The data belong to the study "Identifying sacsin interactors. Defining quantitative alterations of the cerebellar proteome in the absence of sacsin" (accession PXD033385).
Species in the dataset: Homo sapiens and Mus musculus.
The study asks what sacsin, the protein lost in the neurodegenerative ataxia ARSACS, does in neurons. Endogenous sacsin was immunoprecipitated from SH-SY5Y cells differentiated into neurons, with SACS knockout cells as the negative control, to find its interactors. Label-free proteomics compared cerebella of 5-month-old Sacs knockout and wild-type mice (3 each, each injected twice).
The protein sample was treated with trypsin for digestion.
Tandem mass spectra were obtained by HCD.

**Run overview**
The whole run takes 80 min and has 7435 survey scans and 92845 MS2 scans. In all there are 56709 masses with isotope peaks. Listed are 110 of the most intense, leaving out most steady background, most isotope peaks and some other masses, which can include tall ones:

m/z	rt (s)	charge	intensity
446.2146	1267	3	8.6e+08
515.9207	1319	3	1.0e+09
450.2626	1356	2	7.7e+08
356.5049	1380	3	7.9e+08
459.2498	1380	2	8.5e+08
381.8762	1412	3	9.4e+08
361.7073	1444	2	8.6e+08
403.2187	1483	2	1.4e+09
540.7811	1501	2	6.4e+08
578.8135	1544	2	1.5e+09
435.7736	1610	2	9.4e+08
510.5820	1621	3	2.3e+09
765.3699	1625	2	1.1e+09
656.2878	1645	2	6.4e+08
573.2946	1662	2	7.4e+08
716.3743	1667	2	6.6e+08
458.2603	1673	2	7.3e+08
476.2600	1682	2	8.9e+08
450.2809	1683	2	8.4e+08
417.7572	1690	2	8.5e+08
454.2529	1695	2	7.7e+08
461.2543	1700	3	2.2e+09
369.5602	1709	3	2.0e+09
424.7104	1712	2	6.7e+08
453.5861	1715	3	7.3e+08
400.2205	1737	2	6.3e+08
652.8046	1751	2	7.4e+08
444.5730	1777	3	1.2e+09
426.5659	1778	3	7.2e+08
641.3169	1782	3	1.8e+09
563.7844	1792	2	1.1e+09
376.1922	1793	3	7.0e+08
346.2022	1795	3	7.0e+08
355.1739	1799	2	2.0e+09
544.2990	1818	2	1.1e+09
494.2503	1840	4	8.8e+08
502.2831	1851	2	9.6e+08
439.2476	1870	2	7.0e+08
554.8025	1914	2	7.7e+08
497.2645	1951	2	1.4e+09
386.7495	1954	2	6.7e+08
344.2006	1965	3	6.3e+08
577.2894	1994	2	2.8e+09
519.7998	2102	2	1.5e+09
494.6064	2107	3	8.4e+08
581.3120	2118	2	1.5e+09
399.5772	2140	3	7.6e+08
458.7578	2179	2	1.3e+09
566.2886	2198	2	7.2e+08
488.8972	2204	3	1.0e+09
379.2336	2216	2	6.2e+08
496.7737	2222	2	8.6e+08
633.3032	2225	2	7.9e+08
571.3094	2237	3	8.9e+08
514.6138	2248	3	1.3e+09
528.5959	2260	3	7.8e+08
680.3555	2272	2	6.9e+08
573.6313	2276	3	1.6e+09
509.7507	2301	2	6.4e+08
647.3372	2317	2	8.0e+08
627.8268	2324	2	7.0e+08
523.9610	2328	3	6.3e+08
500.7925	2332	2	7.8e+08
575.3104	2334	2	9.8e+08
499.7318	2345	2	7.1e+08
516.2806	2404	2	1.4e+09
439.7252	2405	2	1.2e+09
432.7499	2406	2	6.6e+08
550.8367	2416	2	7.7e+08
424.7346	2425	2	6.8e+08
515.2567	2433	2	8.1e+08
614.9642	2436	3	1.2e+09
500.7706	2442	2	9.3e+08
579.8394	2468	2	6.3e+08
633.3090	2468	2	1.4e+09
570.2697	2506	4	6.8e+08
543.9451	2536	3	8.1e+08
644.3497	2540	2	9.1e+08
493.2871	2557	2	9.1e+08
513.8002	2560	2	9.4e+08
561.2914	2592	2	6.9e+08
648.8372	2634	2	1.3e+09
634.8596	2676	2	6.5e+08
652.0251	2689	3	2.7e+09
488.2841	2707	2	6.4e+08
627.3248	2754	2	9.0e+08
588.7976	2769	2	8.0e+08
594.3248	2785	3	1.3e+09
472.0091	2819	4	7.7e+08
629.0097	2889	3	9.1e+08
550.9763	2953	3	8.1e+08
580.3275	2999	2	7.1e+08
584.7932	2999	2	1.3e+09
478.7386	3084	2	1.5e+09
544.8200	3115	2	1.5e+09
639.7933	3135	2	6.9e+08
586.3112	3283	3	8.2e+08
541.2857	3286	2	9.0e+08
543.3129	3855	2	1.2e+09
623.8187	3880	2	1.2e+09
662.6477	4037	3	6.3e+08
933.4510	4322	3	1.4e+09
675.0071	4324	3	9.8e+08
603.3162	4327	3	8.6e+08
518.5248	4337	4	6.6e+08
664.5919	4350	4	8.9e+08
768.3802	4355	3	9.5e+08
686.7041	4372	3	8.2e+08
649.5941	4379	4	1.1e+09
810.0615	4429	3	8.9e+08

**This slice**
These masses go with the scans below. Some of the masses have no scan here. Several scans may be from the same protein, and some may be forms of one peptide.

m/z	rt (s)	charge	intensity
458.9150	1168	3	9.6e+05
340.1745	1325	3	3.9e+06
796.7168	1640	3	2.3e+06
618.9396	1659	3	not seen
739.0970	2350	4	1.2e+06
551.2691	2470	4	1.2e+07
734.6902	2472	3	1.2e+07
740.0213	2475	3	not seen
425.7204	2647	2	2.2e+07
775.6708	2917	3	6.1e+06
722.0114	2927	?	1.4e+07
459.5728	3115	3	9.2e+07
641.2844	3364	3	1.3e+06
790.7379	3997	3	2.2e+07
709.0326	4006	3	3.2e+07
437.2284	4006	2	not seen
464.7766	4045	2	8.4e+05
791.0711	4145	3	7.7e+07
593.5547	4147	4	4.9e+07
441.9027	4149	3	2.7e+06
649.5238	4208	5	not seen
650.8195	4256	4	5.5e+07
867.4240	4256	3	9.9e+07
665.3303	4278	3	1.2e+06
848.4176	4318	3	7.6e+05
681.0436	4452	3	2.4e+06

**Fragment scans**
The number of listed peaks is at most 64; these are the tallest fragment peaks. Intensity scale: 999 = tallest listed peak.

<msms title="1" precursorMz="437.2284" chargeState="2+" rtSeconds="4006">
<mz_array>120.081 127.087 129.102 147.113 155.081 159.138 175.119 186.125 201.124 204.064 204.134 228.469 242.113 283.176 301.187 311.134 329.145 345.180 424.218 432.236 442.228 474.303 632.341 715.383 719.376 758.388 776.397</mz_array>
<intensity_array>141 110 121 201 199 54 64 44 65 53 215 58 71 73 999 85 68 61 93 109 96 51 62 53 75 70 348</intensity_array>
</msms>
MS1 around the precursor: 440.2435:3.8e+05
Assigned peaks:
147.113 → y1
204.134 → y2
301.187 → y3
632.341 → y6
719.376 → y7
776.397 → y8
155.081 → b2
242.113 → b3
329.145 → b4
442.228 → b5
129.102 → y1-H2O
186.125 → y2-H2O
283.176 → y3-H2O
758.388 → y8-H2O
311.134 → b4-H2O
424.218 → b5-H2O
127.087 → a2
201.124 → int SI
345.180 → int GSSI
Putative peptide: PGSSIMPGK
P(correct): 99%

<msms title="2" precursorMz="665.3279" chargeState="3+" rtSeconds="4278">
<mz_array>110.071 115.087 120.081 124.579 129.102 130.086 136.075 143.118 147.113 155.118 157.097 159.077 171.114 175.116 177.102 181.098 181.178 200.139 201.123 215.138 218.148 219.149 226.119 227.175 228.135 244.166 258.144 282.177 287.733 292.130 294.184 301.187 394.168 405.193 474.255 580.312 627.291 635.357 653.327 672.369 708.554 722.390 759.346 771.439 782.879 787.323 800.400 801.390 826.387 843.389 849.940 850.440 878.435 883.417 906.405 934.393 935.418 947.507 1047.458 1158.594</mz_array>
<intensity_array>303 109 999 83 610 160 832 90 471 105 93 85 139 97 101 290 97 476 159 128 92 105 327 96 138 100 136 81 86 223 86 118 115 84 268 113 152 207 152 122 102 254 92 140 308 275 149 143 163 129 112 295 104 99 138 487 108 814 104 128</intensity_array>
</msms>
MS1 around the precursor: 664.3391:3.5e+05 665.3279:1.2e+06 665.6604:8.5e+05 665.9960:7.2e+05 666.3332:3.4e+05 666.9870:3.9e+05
Assigned peaks:
147.113 → y1
294.184 → y2
635.357 → y5
722.390 → y6
850.440 → y7
947.507 → y8
474.255 → y8++
627.291 → b6
787.323 → b7
394.168 → b7++
934.393 → b8
129.102 → y1-H2O
130.086 → y1-NH3
159.077 → int SA
226.119 → int PQ
110.071 → imm. H
120.081 → imm. F
Putative peptide: SSAMHLC(cam)FLPQSPLMFK
P(correct): 99%

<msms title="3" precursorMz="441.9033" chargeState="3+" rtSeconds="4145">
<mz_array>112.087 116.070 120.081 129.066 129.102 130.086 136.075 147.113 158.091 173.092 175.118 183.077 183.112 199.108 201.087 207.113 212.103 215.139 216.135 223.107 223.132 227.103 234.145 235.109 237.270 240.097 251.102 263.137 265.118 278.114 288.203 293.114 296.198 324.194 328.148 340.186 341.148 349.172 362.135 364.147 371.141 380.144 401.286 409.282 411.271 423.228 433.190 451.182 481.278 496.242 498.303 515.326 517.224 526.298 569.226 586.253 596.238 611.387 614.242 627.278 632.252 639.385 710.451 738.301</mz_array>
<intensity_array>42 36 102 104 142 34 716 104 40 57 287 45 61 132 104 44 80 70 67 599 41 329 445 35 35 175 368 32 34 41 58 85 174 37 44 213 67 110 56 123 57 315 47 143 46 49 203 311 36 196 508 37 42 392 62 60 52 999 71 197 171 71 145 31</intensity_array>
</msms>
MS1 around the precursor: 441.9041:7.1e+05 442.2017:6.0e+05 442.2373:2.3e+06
Assigned peaks:
175.118 → y1
288.203 → y2
401.286 → y3
498.303 → y4
611.387 → y5
710.451 → y6
251.102 → b2
380.144 → b3
451.182 → b4
614.242 → b5
158.091 → y1-NH3
481.278 → y4-NH3
362.135 → b3-H2O
596.238 → b5-H2O
223.107 → a2
586.253 → a5
173.092 → int EA-CO
183.077 → int EA-H2O
201.087 → int EA
207.113 → int AY-CO
235.109 → int AY
263.137 → int YV
265.118 → int YE-CO
293.114 → int YE
324.194 → int LN(-nh3)I
364.147 → int YEA
112.087 → imm. R-NH3
136.075 → imm. Y
Putative peptide: SYEAYVLN(-nh3)IIR
P(correct): 75%
Other candidates: other - 25%

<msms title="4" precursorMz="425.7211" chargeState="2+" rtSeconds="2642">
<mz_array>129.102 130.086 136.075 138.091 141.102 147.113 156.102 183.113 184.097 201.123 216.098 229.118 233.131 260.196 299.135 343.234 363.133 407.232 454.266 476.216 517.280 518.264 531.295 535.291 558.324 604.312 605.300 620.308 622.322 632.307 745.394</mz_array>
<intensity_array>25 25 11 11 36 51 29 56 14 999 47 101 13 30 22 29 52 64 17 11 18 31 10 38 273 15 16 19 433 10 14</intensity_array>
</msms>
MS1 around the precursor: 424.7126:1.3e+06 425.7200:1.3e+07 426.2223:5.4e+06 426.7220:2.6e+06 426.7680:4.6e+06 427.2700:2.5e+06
Assigned peaks:
147.113 → y1
260.196 → y2
407.232 → y3
535.291 → y4
622.322 → y5
229.118 → b2
129.102 → y1-H2O
130.086 → y1-NH3
343.234 → y3-CH4SO
517.280 → y4-H2O
518.264 → y4-NH3
558.324 → y5-CH4SO
604.312 → y5-H2O
605.300 → y5-NH3
201.123 → a2
216.098 → int SQ
363.133 → int SQM(ox)
476.216 → int LSQM(ox)
Putative peptide: DLSQM(ox)LK
P(correct): 98%

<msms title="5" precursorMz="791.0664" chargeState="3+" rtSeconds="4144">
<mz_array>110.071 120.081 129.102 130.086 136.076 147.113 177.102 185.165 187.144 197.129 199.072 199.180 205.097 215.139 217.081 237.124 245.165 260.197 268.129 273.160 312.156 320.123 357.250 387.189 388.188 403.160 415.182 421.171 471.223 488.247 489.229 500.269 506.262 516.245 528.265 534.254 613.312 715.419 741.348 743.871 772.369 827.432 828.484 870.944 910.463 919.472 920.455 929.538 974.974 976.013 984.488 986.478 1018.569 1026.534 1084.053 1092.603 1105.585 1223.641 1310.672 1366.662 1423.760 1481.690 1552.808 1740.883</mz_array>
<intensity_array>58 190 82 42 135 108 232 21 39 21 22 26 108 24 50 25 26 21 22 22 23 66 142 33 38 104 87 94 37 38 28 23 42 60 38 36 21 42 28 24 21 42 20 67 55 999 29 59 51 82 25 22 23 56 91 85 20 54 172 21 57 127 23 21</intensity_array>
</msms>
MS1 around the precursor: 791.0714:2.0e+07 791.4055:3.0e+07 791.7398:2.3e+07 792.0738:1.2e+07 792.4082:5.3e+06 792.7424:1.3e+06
Assigned peaks:
147.113 → y1
260.197 → y2
357.250 → y3
828.484 → y7
929.538 → y8
1092.603 → y9
1223.641 → y10
1310.672 → y11
1423.760 → y12
1552.808 → y13
827.432 → y14++
1740.883 → y15
870.944 → y15++
919.472 → y16++
976.013 → y17++
1026.534 → y18++
1084.053 → y19++
205.097 → b2
320.123 → b3
421.171 → b4
534.254 → b5
129.102 → y1-H2O
130.086 → y1-NH3
910.463 → y16-H2O++
403.160 → b4-H2O
516.245 → b5-H2O
177.102 → a2
506.262 → a5
187.144 → int TL-CO
197.129 → int TL-H2O
199.072 → int N(deam)T-H2O
215.139 → int TL
217.081 → int N(deam)T
415.182 → int PSTE
528.265 → int PSTEI
120.081 → imm. F
136.076 → imm. Y
Putative peptide: GFN(deam)TLPSTEISMYTLSRDPLK
P(correct): 99%

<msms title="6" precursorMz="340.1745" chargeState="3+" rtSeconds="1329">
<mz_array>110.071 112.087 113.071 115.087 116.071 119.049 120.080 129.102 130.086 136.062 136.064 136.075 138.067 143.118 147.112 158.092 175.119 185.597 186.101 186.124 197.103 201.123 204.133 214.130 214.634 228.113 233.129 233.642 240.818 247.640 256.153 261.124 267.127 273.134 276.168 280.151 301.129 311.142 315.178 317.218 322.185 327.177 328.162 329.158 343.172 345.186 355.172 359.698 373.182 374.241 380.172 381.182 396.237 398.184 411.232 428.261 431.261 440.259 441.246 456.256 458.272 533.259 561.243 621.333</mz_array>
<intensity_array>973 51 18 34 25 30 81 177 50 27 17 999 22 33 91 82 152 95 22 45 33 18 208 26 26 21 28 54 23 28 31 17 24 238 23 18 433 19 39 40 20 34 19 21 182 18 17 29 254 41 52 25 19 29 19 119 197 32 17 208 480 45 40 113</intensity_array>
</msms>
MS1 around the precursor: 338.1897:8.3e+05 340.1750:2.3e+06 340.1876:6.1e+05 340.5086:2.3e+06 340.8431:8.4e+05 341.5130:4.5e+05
Assigned peaks:
175.119 → y1
276.168 → y2
345.186 → y3
458.272 → y4
621.333 → y5
359.698 → y6++
301.129 → b2
398.184 → b3
561.243 → b4
158.092 → y1-NH3
327.177 → y3-H2O
328.162 → y3-NH3
440.259 → y4-H2O
441.246 → y4-NH3
380.172 → b3-H2O
273.134 → a2
233.129 → int YP-CO
261.124 → int YP
110.071 → imm. H
112.087 → imm. R-NH3
136.075 → imm. Y
Putative peptide: HYPYIS(-h2o)TR
P(correct): 50%
Other candidates: HYPYIST(-h2o)R - 40%

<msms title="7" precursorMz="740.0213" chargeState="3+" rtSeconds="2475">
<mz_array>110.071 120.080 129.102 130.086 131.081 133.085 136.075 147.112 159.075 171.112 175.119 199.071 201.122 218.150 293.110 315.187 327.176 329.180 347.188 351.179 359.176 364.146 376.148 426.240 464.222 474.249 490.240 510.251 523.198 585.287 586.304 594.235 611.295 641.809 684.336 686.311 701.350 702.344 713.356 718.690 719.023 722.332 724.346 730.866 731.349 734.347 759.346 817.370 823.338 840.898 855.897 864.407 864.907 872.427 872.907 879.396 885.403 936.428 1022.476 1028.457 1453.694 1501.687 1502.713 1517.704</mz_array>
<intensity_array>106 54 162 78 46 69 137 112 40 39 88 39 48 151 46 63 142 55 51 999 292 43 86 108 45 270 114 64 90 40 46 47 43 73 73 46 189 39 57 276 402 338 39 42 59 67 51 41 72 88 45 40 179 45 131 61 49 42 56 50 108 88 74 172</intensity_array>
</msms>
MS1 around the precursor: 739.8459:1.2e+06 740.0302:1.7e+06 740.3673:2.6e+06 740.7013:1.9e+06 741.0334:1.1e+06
Assigned peaks:
175.119 → y1
474.249 → y4
823.338 → y7
936.428 → y8
1517.704 → y13
759.346 → y13++
701.350 → b6
351.179 → b6++
464.222 → b8++
641.809 → b11++
872.907 → b15++
1022.476 → b18++
872.427 → y8-CH4SO
864.407 → b15-NH3++
718.690 → precursor-CH4SO+++
734.347 → precursor-NH3+++
719.023 → precursor-CH4SO+++ iso1
Putative peptide: RRAMADPEVQQIM(ox)SDPAMR
P(correct): 80%
Other candidates: RRAMADPEVQQIMSDPAM(ox)R - 5%

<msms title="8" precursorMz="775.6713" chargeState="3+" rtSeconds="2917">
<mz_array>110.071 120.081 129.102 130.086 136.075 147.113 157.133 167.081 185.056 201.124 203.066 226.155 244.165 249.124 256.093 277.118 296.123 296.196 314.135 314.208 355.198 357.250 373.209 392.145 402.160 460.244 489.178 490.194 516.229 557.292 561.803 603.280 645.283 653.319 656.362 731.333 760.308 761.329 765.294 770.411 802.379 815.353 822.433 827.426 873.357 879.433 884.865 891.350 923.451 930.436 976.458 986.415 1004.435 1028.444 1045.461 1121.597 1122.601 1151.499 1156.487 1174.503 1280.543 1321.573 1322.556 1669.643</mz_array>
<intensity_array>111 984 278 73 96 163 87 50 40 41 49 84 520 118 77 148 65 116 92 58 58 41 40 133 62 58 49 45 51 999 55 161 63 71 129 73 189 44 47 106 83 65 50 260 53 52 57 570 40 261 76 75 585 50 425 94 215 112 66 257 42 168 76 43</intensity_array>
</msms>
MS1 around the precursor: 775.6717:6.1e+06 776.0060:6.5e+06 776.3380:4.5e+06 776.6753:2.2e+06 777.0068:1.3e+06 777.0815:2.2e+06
Assigned peaks:
147.113 → y1
244.165 → y2
373.209 → y3
460.244 → y4
557.292 → y5
656.362 → y6
770.411 → y7
827.426 → y8
930.436 → y9
1045.461 → y10
1174.503 → y11
1321.573 → y12
203.066 → b2
402.160 → b4
645.283 → b6
760.308 → b7
891.350 → b8
1004.435 → b9
1151.499 → b10
1280.543 → b11
1669.643 → b15
884.865 → b16++
129.102 → y1-H2O
130.086 → y1-NH3
226.155 → y2-H2O
355.198 → y3-H2O
1028.444 → y10-NH3
1156.487 → y11-H2O
185.056 → b2-H2O
256.093 → b3-H2O
986.415 → b9-H2O
249.124 → int FE-CO
277.118 → int FE
296.123 → int PSE-H2O
314.135 → int PSE
392.145 → int FED
490.194 → int KDDM
120.081 → imm. F
Putative peptide: DSAQKDDMIFEDCGNVPSEPK
P(correct): 99%

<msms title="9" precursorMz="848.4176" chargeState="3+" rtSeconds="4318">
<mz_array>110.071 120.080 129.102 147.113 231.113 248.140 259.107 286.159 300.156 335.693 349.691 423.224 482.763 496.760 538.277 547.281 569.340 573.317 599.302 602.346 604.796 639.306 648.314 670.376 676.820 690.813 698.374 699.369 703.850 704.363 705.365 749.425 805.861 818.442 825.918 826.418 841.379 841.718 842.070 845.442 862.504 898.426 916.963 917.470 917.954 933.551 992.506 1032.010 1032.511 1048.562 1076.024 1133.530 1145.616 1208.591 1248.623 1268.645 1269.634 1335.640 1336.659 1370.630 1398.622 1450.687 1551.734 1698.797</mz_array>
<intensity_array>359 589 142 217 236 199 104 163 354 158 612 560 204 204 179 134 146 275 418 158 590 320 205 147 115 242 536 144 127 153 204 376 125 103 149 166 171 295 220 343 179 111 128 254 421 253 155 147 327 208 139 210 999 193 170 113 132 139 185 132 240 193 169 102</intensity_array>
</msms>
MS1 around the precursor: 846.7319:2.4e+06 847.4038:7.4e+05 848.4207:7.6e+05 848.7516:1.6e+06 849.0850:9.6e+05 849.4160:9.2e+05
Assigned peaks:
147.113 → y1
602.346 → y5
749.425 → y6
862.504 → y7
933.551 → y8
1048.562 → y9
1145.616 → y10
573.317 → y10++
1248.623 → y11
1335.640 → y12
1450.687 → y13
1551.734 → y14
1698.797 → y15
599.302 → b5
300.156 → b5++
698.374 → b6
349.691 → b6++
845.442 → b7
423.224 → b7++
992.506 → b8
496.760 → b8++
547.281 → b9++
1208.591 → b10
604.796 → b10++
648.314 → b11++
1398.622 → b12
805.861 → b14++
841.379 → b15++
129.102 → y1-H2O
1032.511 → y18-H2O++
538.277 → b9-H2O++
639.306 → b11-H2O++
690.813 → b12-H2O++
670.376 → a6
1370.630 → a12
110.071 → imm. H
120.080 → imm. F
Putative peptide: YRAAHVFFTDSCPDALFNELVK
P(correct): 99%

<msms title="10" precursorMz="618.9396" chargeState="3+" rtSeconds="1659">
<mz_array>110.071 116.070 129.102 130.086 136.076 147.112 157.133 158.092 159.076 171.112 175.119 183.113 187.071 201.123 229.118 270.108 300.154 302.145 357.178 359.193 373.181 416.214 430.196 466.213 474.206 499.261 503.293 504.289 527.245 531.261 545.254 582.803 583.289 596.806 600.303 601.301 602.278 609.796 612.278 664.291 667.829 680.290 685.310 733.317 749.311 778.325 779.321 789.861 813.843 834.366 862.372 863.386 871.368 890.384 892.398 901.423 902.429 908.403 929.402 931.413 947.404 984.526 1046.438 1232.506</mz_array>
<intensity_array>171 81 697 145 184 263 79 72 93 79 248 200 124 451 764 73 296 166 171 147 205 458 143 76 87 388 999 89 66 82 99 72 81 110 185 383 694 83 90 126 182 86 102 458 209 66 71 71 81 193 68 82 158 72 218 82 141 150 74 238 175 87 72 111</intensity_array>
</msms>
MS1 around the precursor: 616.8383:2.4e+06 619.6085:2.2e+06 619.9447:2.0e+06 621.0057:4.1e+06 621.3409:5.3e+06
Assigned peaks: none
Putative peptide: no confident match

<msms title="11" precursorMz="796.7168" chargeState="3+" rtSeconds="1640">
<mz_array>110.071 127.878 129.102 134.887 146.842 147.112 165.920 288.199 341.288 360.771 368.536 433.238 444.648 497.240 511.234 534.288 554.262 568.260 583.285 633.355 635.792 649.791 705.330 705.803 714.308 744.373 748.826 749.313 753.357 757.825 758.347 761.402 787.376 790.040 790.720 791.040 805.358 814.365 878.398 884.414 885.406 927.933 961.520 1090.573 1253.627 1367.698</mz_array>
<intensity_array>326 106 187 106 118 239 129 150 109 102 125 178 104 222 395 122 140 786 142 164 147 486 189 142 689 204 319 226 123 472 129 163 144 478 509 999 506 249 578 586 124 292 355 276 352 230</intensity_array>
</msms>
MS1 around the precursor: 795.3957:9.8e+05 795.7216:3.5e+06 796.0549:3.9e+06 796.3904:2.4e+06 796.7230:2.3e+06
Assigned peaks:
147.112 → y1
433.238 → y4
534.288 → y5
633.355 → y6
761.402 → y7
961.520 → y9
1090.573 → y10
1253.627 → y11
1367.698 → y12
583.285 → b5
884.414 → b8
511.234 → b9++
568.260 → b10++
649.791 → b11++
714.308 → b12++
757.825 → b13++
814.365 → b14++
878.398 → b15++
927.933 → b16++
129.102 → y1-H2O
744.373 → y13-NH3++
705.803 → b12-NH3++
748.826 → b13-H2O++
749.313 → b13-NH3++
805.358 → b14-H2O++
790.720 → precursor-H2O+++
791.040 → precursor-NH3+++
110.071 → imm. H
Putative peptide: RAPEEVSDHNYESIQVTSAQK
P(correct): 99%

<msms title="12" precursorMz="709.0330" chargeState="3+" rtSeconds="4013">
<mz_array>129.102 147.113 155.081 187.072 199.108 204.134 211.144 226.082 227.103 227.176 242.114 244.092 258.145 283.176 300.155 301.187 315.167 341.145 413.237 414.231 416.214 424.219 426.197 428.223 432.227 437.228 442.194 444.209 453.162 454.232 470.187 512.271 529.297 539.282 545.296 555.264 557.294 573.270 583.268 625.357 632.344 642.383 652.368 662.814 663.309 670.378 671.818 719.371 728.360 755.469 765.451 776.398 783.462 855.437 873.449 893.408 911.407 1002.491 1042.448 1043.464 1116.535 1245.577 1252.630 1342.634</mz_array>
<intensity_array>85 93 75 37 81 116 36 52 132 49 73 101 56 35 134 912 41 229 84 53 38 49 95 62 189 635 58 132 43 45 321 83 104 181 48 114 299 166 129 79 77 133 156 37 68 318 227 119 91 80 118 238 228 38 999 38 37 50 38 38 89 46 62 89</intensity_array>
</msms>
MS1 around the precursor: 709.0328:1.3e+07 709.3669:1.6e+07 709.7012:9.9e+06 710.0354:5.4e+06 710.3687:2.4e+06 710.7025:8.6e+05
Compared with scan 1, the neutral mass is about 1251.63 Da heavier. The peaks in common include scan 1's y1, y2, y3, y6, y7 and y8.
Assigned peaks:
147.113 → y1
204.134 → y2
301.187 → y3
432.227 → y4
632.344 → y6
719.371 → y7
776.398 → y8
873.449 → y9
437.228 → y9++
1002.491 → y10
1116.535 → y11
1245.577 → y12
1342.634 → y13
671.818 → y13++
728.360 → y14++
258.145 → b3
315.167 → b4
444.209 → b5
557.294 → b6
670.378 → b7
783.462 → b8
1252.630 → b12
129.102 → y1-H2O
283.176 → y3-H2O
855.437 → y9-H2O
428.223 → y9-H2O++
662.814 → y13-H2O++
663.309 → y13-NH3++
426.197 → b5-H2O
539.282 → b6-H2O
652.368 → b7-H2O
765.451 → b8-H2O
416.214 → a5
529.297 → a6
642.383 → a7
755.469 → a8
155.081 → int PG
187.072 → int GE
199.108 → int PE-CO
211.144 → int LP
226.082 → int EN-H2O
227.103 → int PE
227.176 → int LI
242.114 → int PGS
244.092 → int EN
300.155 → int LGE
341.145 → int PEN
413.237 → int LGEL
454.232 → int LPEN
470.187 → int PENE
573.270 → int PGSSIM
Putative peptide: SGLGELILPENEPGSSIMPGK
P(correct): 99%

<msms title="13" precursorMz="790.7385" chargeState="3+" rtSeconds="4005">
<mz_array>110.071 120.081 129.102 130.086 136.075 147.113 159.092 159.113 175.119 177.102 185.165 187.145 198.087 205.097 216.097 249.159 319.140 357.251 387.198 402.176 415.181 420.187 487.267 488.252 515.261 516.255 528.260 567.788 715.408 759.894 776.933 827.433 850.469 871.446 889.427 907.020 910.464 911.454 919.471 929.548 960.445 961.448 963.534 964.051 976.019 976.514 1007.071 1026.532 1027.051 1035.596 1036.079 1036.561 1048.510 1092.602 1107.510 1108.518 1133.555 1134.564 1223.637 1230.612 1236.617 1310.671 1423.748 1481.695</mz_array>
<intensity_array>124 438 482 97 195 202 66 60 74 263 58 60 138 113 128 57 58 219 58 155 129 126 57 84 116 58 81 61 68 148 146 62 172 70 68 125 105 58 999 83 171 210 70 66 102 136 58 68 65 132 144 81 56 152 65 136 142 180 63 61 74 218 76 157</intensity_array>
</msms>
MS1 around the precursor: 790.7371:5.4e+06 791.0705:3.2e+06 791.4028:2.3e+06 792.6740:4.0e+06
Relative to scan 5, this peptide measures about 0.98 Da lighter. Shared peaks include that scan's y9, y10, y11, y12, y14++, y16++, y17++ and y18++. Moved by the same mass: scan 5's b3 to 319.140, b4 to 420.187.
Assigned peaks:
147.113 → y1
357.251 → y3
715.408 → y6
929.548 → y8
1092.602 → y9
1223.637 → y10
1310.671 → y11
1423.748 → y12
827.433 → y14++
919.471 → y16++
976.019 → y17++
1026.532 → y18++
205.097 → b2
319.140 → b3
420.187 → b4
129.102 → y1-H2O
130.086 → y1-NH3
910.464 → y16-H2O++
402.176 → b4-H2O
515.261 → b5-H2O
516.255 → b5-NH3
177.102 → a2
198.087 → int NT-H2O
216.097 → int NT
415.181 → int PSTE
120.081 → imm. F
136.075 → imm. Y
976.514 → y17++ iso1
Putative peptide: GFNTLPSTEISMYTLSRDPLK
P(correct): 99%

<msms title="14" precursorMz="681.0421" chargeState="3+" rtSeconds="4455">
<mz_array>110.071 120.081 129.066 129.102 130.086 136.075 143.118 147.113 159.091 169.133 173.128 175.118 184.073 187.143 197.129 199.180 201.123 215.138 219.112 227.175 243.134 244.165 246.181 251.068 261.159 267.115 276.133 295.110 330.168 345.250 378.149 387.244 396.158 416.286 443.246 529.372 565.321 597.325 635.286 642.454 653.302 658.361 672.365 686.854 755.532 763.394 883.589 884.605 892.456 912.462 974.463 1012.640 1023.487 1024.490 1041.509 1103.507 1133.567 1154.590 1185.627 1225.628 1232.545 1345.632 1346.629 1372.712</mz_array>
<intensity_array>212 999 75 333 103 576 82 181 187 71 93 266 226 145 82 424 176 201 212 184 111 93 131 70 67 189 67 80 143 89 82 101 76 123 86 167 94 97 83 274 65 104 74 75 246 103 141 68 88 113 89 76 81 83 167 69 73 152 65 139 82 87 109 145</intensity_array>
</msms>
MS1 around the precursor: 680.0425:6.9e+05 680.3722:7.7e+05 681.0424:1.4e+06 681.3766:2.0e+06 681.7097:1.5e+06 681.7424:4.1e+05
Assigned peaks:
175.118 → y1
597.325 → y4
912.462 → y7
1041.509 → y8
1154.590 → y9
1225.628 → y10
1372.712 → y11
686.854 → y11++
227.175 → b2
443.246 → b4
1023.487 → y8-H2O
1024.490 → y8-NH3
199.180 → a2
330.168 → int LTD
110.071 → imm. H
120.081 → imm. F
159.091 → imm. W
Putative peptide: LLTDLLFALETDVHVWR
P(correct): 99%

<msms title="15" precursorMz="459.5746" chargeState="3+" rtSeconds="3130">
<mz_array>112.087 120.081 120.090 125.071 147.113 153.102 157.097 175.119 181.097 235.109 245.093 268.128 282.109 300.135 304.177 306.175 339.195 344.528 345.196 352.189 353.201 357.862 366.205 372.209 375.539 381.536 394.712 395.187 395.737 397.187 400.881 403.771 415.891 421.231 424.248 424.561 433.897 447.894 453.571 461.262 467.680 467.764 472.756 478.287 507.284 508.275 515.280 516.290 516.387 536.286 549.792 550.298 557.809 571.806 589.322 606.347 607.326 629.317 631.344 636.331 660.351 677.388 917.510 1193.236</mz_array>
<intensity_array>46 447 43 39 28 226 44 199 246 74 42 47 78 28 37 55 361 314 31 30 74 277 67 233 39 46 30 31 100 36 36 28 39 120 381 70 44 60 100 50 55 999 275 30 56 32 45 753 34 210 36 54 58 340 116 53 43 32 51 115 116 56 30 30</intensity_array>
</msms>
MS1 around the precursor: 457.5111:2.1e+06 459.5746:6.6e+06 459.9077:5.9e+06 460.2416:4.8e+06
Assigned peaks: none
Putative peptide: unassigned

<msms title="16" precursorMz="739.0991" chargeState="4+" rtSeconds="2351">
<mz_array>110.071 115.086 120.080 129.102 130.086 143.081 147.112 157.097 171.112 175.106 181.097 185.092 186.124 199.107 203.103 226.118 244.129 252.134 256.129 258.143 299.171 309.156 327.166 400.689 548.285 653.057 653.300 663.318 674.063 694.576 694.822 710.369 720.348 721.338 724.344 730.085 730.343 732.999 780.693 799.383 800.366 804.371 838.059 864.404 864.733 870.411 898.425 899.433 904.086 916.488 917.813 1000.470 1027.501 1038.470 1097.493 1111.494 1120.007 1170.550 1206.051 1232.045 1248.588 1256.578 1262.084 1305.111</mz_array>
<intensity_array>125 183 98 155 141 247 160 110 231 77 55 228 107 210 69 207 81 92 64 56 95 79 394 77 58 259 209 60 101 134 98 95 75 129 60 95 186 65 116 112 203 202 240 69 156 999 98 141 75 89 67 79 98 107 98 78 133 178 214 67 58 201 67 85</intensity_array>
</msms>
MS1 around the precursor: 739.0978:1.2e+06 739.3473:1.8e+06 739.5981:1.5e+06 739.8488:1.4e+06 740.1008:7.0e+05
Assigned peaks:
147.112 → y1
548.285 → y4
663.318 → y5
800.366 → y6
400.689 → y6++
899.433 → y7
1027.501 → y8
1038.470 → y17++
1120.007 → y18++
1170.550 → y19++
780.693 → y19+++
1206.051 → y20++
804.371 → y20+++
1256.578 → y21++
838.059 → y21+++
1305.111 → y22++
870.411 → y22+++
904.086 → y23+++
721.338 → y25++++
143.081 → b2
244.129 → b3
129.102 → y1-H2O
130.086 → y1-NH3
258.143 → y2-NH3
1111.494 → y18-NH3++
226.118 → b3-H2O
327.166 → b4-H2O
115.086 → a2
171.112 → int TP-CO
175.106 → int TT-CO
181.097 → int TP-H2O
185.092 → int TT-H2O
199.107 → int TP
203.103 → int TT
110.071 → imm. H
120.080 → imm. F
Putative peptide: AATTPTATYNSDRDNSFLQVHN(deam)C(cam)IQK
P(correct): 95%

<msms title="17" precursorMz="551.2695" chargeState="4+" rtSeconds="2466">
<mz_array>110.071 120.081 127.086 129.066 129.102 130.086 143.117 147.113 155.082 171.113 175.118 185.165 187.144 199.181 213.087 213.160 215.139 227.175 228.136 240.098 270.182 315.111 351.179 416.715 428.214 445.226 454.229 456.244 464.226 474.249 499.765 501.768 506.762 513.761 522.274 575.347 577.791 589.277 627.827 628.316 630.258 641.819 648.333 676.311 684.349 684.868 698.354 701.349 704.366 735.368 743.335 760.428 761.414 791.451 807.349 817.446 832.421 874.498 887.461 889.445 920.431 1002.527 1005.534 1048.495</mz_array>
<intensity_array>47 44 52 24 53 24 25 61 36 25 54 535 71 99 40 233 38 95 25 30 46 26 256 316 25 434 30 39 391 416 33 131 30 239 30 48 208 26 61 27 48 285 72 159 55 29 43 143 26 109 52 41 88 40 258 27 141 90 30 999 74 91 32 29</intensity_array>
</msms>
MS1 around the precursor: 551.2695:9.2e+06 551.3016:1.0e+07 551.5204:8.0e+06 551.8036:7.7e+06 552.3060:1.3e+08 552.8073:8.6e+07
Assigned peaks:
175.118 → y1
474.249 → y4
589.277 → y5
676.311 → y6
807.349 → y7
920.431 → y8
1048.495 → y9
701.349 → b6
351.179 → b6++
464.226 → b8++
513.761 → b9++
577.791 → b10++
641.819 → b11++
428.214 → b11+++
698.354 → b12++
454.229 → int PEVQ
Putative peptide: RRAMADPEVQQIMSDPAMR
P(correct): 99%
Likely interfering peptide: VLGPC(cam)SDILK (2+, m/z 551.30): y1 147.113, b2 213.160, b3 270.182, y6 735.368, y7 832.421, y8 889.445, y9 1002.527

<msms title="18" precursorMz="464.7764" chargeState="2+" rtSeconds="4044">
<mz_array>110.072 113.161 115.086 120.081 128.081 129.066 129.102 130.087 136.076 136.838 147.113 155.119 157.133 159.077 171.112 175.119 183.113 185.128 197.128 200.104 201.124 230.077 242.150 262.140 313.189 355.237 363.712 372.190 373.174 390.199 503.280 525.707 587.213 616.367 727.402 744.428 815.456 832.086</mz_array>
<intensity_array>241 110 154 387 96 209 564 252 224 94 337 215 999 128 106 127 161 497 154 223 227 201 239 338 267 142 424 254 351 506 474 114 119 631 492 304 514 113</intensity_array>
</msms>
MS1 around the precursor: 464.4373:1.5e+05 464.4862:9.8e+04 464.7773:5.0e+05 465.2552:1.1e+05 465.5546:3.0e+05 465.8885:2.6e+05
Assigned peaks:
147.113 → y1
262.140 → y2
390.199 → y3
503.280 → y4
616.367 → y5
744.428 → y6
815.456 → y7
185.128 → b2
313.189 → b3
129.102 → y1-H2O
130.087 → y1-NH3
372.190 → y3-H2O
373.174 → y3-NH3
727.402 → y6-NH3
363.712 → y6-H2O++
157.133 → a2
200.104 → int AQ
242.150 → int QL
355.237 → int QLI
Putative peptide: LAQLIQDK
P(correct): 99%

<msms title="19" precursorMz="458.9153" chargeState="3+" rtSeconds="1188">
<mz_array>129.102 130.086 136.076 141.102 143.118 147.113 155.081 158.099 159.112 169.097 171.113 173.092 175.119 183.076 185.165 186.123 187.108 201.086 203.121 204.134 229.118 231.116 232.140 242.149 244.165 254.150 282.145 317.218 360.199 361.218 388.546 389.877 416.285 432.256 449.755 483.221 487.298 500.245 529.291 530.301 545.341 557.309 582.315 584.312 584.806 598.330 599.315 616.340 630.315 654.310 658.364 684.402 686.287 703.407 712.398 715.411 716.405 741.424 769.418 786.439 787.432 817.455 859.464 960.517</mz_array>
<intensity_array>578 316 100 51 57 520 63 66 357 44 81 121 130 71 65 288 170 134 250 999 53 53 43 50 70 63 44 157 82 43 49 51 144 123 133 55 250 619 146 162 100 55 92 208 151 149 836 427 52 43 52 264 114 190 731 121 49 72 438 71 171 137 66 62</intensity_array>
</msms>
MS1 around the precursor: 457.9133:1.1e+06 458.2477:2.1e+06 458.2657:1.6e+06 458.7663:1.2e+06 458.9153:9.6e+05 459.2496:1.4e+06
Assigned peaks:
175.119 → y1
232.140 → y2
360.199 → y3
530.301 → y5
658.364 → y6
242.149 → b2
616.340 → b6
598.330 → b6-H2O
599.315 → b6-NH3
Putative peptide: IQTTATTQAVQGR
P(correct): 95%

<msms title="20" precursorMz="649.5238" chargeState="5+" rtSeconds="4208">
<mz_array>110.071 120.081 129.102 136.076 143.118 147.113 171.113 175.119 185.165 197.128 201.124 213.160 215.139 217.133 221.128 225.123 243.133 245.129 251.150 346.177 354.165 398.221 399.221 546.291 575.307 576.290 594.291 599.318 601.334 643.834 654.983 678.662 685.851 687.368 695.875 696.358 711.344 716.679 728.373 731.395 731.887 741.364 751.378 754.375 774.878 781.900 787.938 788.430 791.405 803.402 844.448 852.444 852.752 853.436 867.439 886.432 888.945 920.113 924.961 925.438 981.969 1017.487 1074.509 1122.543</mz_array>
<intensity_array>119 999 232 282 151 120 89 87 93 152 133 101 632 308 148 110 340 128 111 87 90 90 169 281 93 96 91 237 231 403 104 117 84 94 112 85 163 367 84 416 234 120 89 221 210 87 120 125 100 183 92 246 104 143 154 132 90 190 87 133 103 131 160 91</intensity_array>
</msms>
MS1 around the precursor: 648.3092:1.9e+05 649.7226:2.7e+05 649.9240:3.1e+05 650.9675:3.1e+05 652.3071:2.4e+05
Assigned peaks:
175.119 → y1
575.307 → y10++
643.834 → y11++
774.878 → y13++
867.439 → y15++
924.961 → y16++
981.969 → y17++
654.983 → y17+++
1017.487 → y18++
678.662 → y18+++
1074.509 → y19++
716.679 → y19+++
754.375 → y20+++
803.402 → y21+++
243.133 → b2
1122.543 → y20-NH3++
225.123 → b2-H2O
215.139 → a2
201.124 → int SI
217.133 → int PF-CO
245.129 → int PF
346.177 → int PFT
594.291 → int PFTTF
741.364 → int PFTTFF
110.071 → imm. H
120.081 → imm. F
Putative peptide: IEPFTTFFLNANDGKFDHPDRTFSSIAR
P(correct): 90%

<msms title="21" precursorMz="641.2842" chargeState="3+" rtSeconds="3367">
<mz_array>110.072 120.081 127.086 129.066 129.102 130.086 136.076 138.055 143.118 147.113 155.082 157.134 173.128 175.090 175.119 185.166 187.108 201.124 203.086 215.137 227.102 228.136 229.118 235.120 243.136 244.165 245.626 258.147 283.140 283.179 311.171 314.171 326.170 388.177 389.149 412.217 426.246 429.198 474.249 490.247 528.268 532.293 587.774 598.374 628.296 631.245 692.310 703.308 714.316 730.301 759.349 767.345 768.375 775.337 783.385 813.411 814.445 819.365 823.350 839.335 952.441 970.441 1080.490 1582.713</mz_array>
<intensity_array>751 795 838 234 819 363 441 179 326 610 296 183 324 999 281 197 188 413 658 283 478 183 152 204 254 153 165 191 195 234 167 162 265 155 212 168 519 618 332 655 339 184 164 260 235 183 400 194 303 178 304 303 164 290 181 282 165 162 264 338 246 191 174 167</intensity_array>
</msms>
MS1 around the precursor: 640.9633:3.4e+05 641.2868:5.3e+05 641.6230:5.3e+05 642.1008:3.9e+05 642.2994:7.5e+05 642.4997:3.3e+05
Assigned peaks:
175.119 → y1
490.247 → y4
245.626 → y4++
692.310 → y6
839.335 → y7
952.441 → y8
1080.490 → y9
767.345 → y13++
203.086 → b2
389.149 → b4
714.316 → b7
970.441 → b9
426.246 → y4-CH4SO
1582.713 → b15-H2O
175.090 → a2
326.170 → int PEV
Putative peptide: AMADPEVQQIM(ox)SDPAM(ox)R
P(correct): 99%

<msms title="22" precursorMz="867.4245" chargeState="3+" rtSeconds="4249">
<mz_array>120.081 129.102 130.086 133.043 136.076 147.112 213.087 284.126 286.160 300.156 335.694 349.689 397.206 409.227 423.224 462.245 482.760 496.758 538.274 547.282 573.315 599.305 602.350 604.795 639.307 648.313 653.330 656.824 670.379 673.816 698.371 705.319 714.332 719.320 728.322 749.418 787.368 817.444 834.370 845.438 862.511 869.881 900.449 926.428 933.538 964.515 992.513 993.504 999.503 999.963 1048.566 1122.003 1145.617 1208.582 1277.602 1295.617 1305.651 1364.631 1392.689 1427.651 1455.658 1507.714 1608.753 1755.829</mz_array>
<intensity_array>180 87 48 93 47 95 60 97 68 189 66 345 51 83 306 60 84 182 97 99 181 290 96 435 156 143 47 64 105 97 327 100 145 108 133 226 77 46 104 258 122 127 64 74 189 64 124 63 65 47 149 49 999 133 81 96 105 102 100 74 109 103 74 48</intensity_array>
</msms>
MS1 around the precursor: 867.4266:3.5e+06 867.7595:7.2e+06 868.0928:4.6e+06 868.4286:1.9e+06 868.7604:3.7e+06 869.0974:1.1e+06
Compared with scan 9, this peptide measures about 57.02 Da heavier. Shared peaks include scan 9's y1, y5, y6, y7, y8, y9, y10 and y10++. Moved by the same mass, divided by the ion's charge: that scan's b12 to 1455.658, b14++ to 834.370, b15++ to 869.881, y11 to 1305.651, y12 to 1392.689.
Assigned peaks:
147.112 → y1
602.350 → y5
749.418 → y6
862.511 → y7
933.538 → y8
1048.566 → y9
1145.617 → y10
573.315 → y10++
1305.651 → y11
653.330 → y11++
1392.689 → y12
1507.714 → y13
1608.753 → y14
1755.829 → y15
462.245 → b4
599.305 → b5
300.156 → b5++
698.371 → b6
349.689 → b6++
845.438 → b7
423.224 → b7++
992.513 → b8
496.758 → b8++
547.282 → b9++
1208.582 → b10
604.795 → b10++
1295.617 → b11
648.313 → b11++
1455.658 → b12
728.322 → b12++
834.370 → b14++
869.881 → b15++
926.428 → b16++
999.963 → b17++
129.102 → y1-H2O
130.086 → y1-NH3
538.274 → b9-H2O++
1277.602 → b11-H2O
639.307 → b11-H2O++
719.320 → b12-H2O++
670.379 → a6
817.444 → a7
964.515 → a8
1427.651 → a12
213.087 → int PD
284.126 → int PDA
397.206 → int PDAL
120.081 → imm. F
133.043 → imm. C(cam)
136.076 → imm. Y
Putative peptide: YRAAHVFFTDSC(cam)PDALFNELVK
P(correct): 99%

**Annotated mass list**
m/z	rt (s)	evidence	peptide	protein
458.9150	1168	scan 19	IQTTATTQAVQGR	Nbea
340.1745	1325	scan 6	HYPYIS(-h2o)TR (site uncertain)	Stxbp1
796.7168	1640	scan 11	RAPEEVSDHNYESIQVTSAQK	Ech1
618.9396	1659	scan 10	unknown	-
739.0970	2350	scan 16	AATTPTATYNSDRDNSFLQVHN(deam)C(cam)IQK	Cacng2
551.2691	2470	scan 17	RRAMADPEVQQIMSDPAMR	Stip1
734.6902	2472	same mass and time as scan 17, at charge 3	RRAMADPEVQQIMSDPAMR	Stip1
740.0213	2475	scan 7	RRAMADPEVQQIM(ox)SDPAMR (site uncertain)	Stip1
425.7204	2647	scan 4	DLSQM(ox)LK	Stxbp1 (or a close relative)
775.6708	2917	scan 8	DSAQKDDMIFEDCGNVPSEPK	Atp1b1
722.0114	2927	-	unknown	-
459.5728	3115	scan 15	unknown	-
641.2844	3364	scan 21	AMADPEVQQIM(ox)SDPAM(ox)R	Stip1
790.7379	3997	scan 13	GFNTLPSTEISMYTLSRDPLK	Cacng2
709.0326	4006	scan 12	SGLGELILPENEPGSSIMPGK	Fh
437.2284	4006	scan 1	PGSSIMPGK	Fh
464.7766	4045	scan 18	LAQLIQDK	Stxbp1
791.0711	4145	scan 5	GFN(deam)TLPSTEISMYTLSRDPLK	Cacng2
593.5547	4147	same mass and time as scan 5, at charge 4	GFN(deam)TLPSTEISMYTLSRDPLK	Cacng2
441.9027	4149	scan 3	SYEAYVLN(-nh3)IIR (uncertain)	Atp1b1, if the peptide is right
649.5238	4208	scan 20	IEPFTTFFLNANDGKFDHPDRTFSSIAR	Nbea
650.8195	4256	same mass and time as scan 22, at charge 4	YRAAHVFFTDSC(cam)PDALFNELVK	Stxbp1
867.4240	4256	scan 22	YRAAHVFFTDSC(cam)PDALFNELVK	Stxbp1
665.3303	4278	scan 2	SSAMHLC(cam)FLPQSPLMFK	Nbea
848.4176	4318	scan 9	YRAAHVFFTDSCPDALFNELVK	Stxbp1
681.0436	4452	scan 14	LLTDLLFALETDVHVWR	Nbea

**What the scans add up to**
- Scans 1 and 12: 2 peptides of Fumarate hydratase, mitochondrial (Fh, P97807). These scans cover residues 348-368 of its 507 residues.
- Scans 2, 14, 19 and 20: 4 peptides of Neurobeachin (Nbea, Q9EPN1). These scans cover residues 1270-1282, 1333-1349, 2382-2409 and 2554-2570 of its 2936 residues.
- Scans 4, 6, 9, 18 and 22: 4 peptides of Syntaxin-binding protein 1 (Stxbp1, O08599). These scans cover residues 99-120, 201-208, 326-332 and 498-505 of its 594 residues. 1 of the peptides could also come from a close relative.
- Scans 5, 13 and 16: 2 peptides of Voltage-dependent calcium channel gamma-2 subunit (Cacng2, O88602). These scans cover residues 259-305 of its 323 residues.
- Scans 7, 17 and 21: 2 peptides of Stress-induced-phosphoprotein 1 (Stip1, Q60864). These scans cover residues 487-505 of its 543 residues.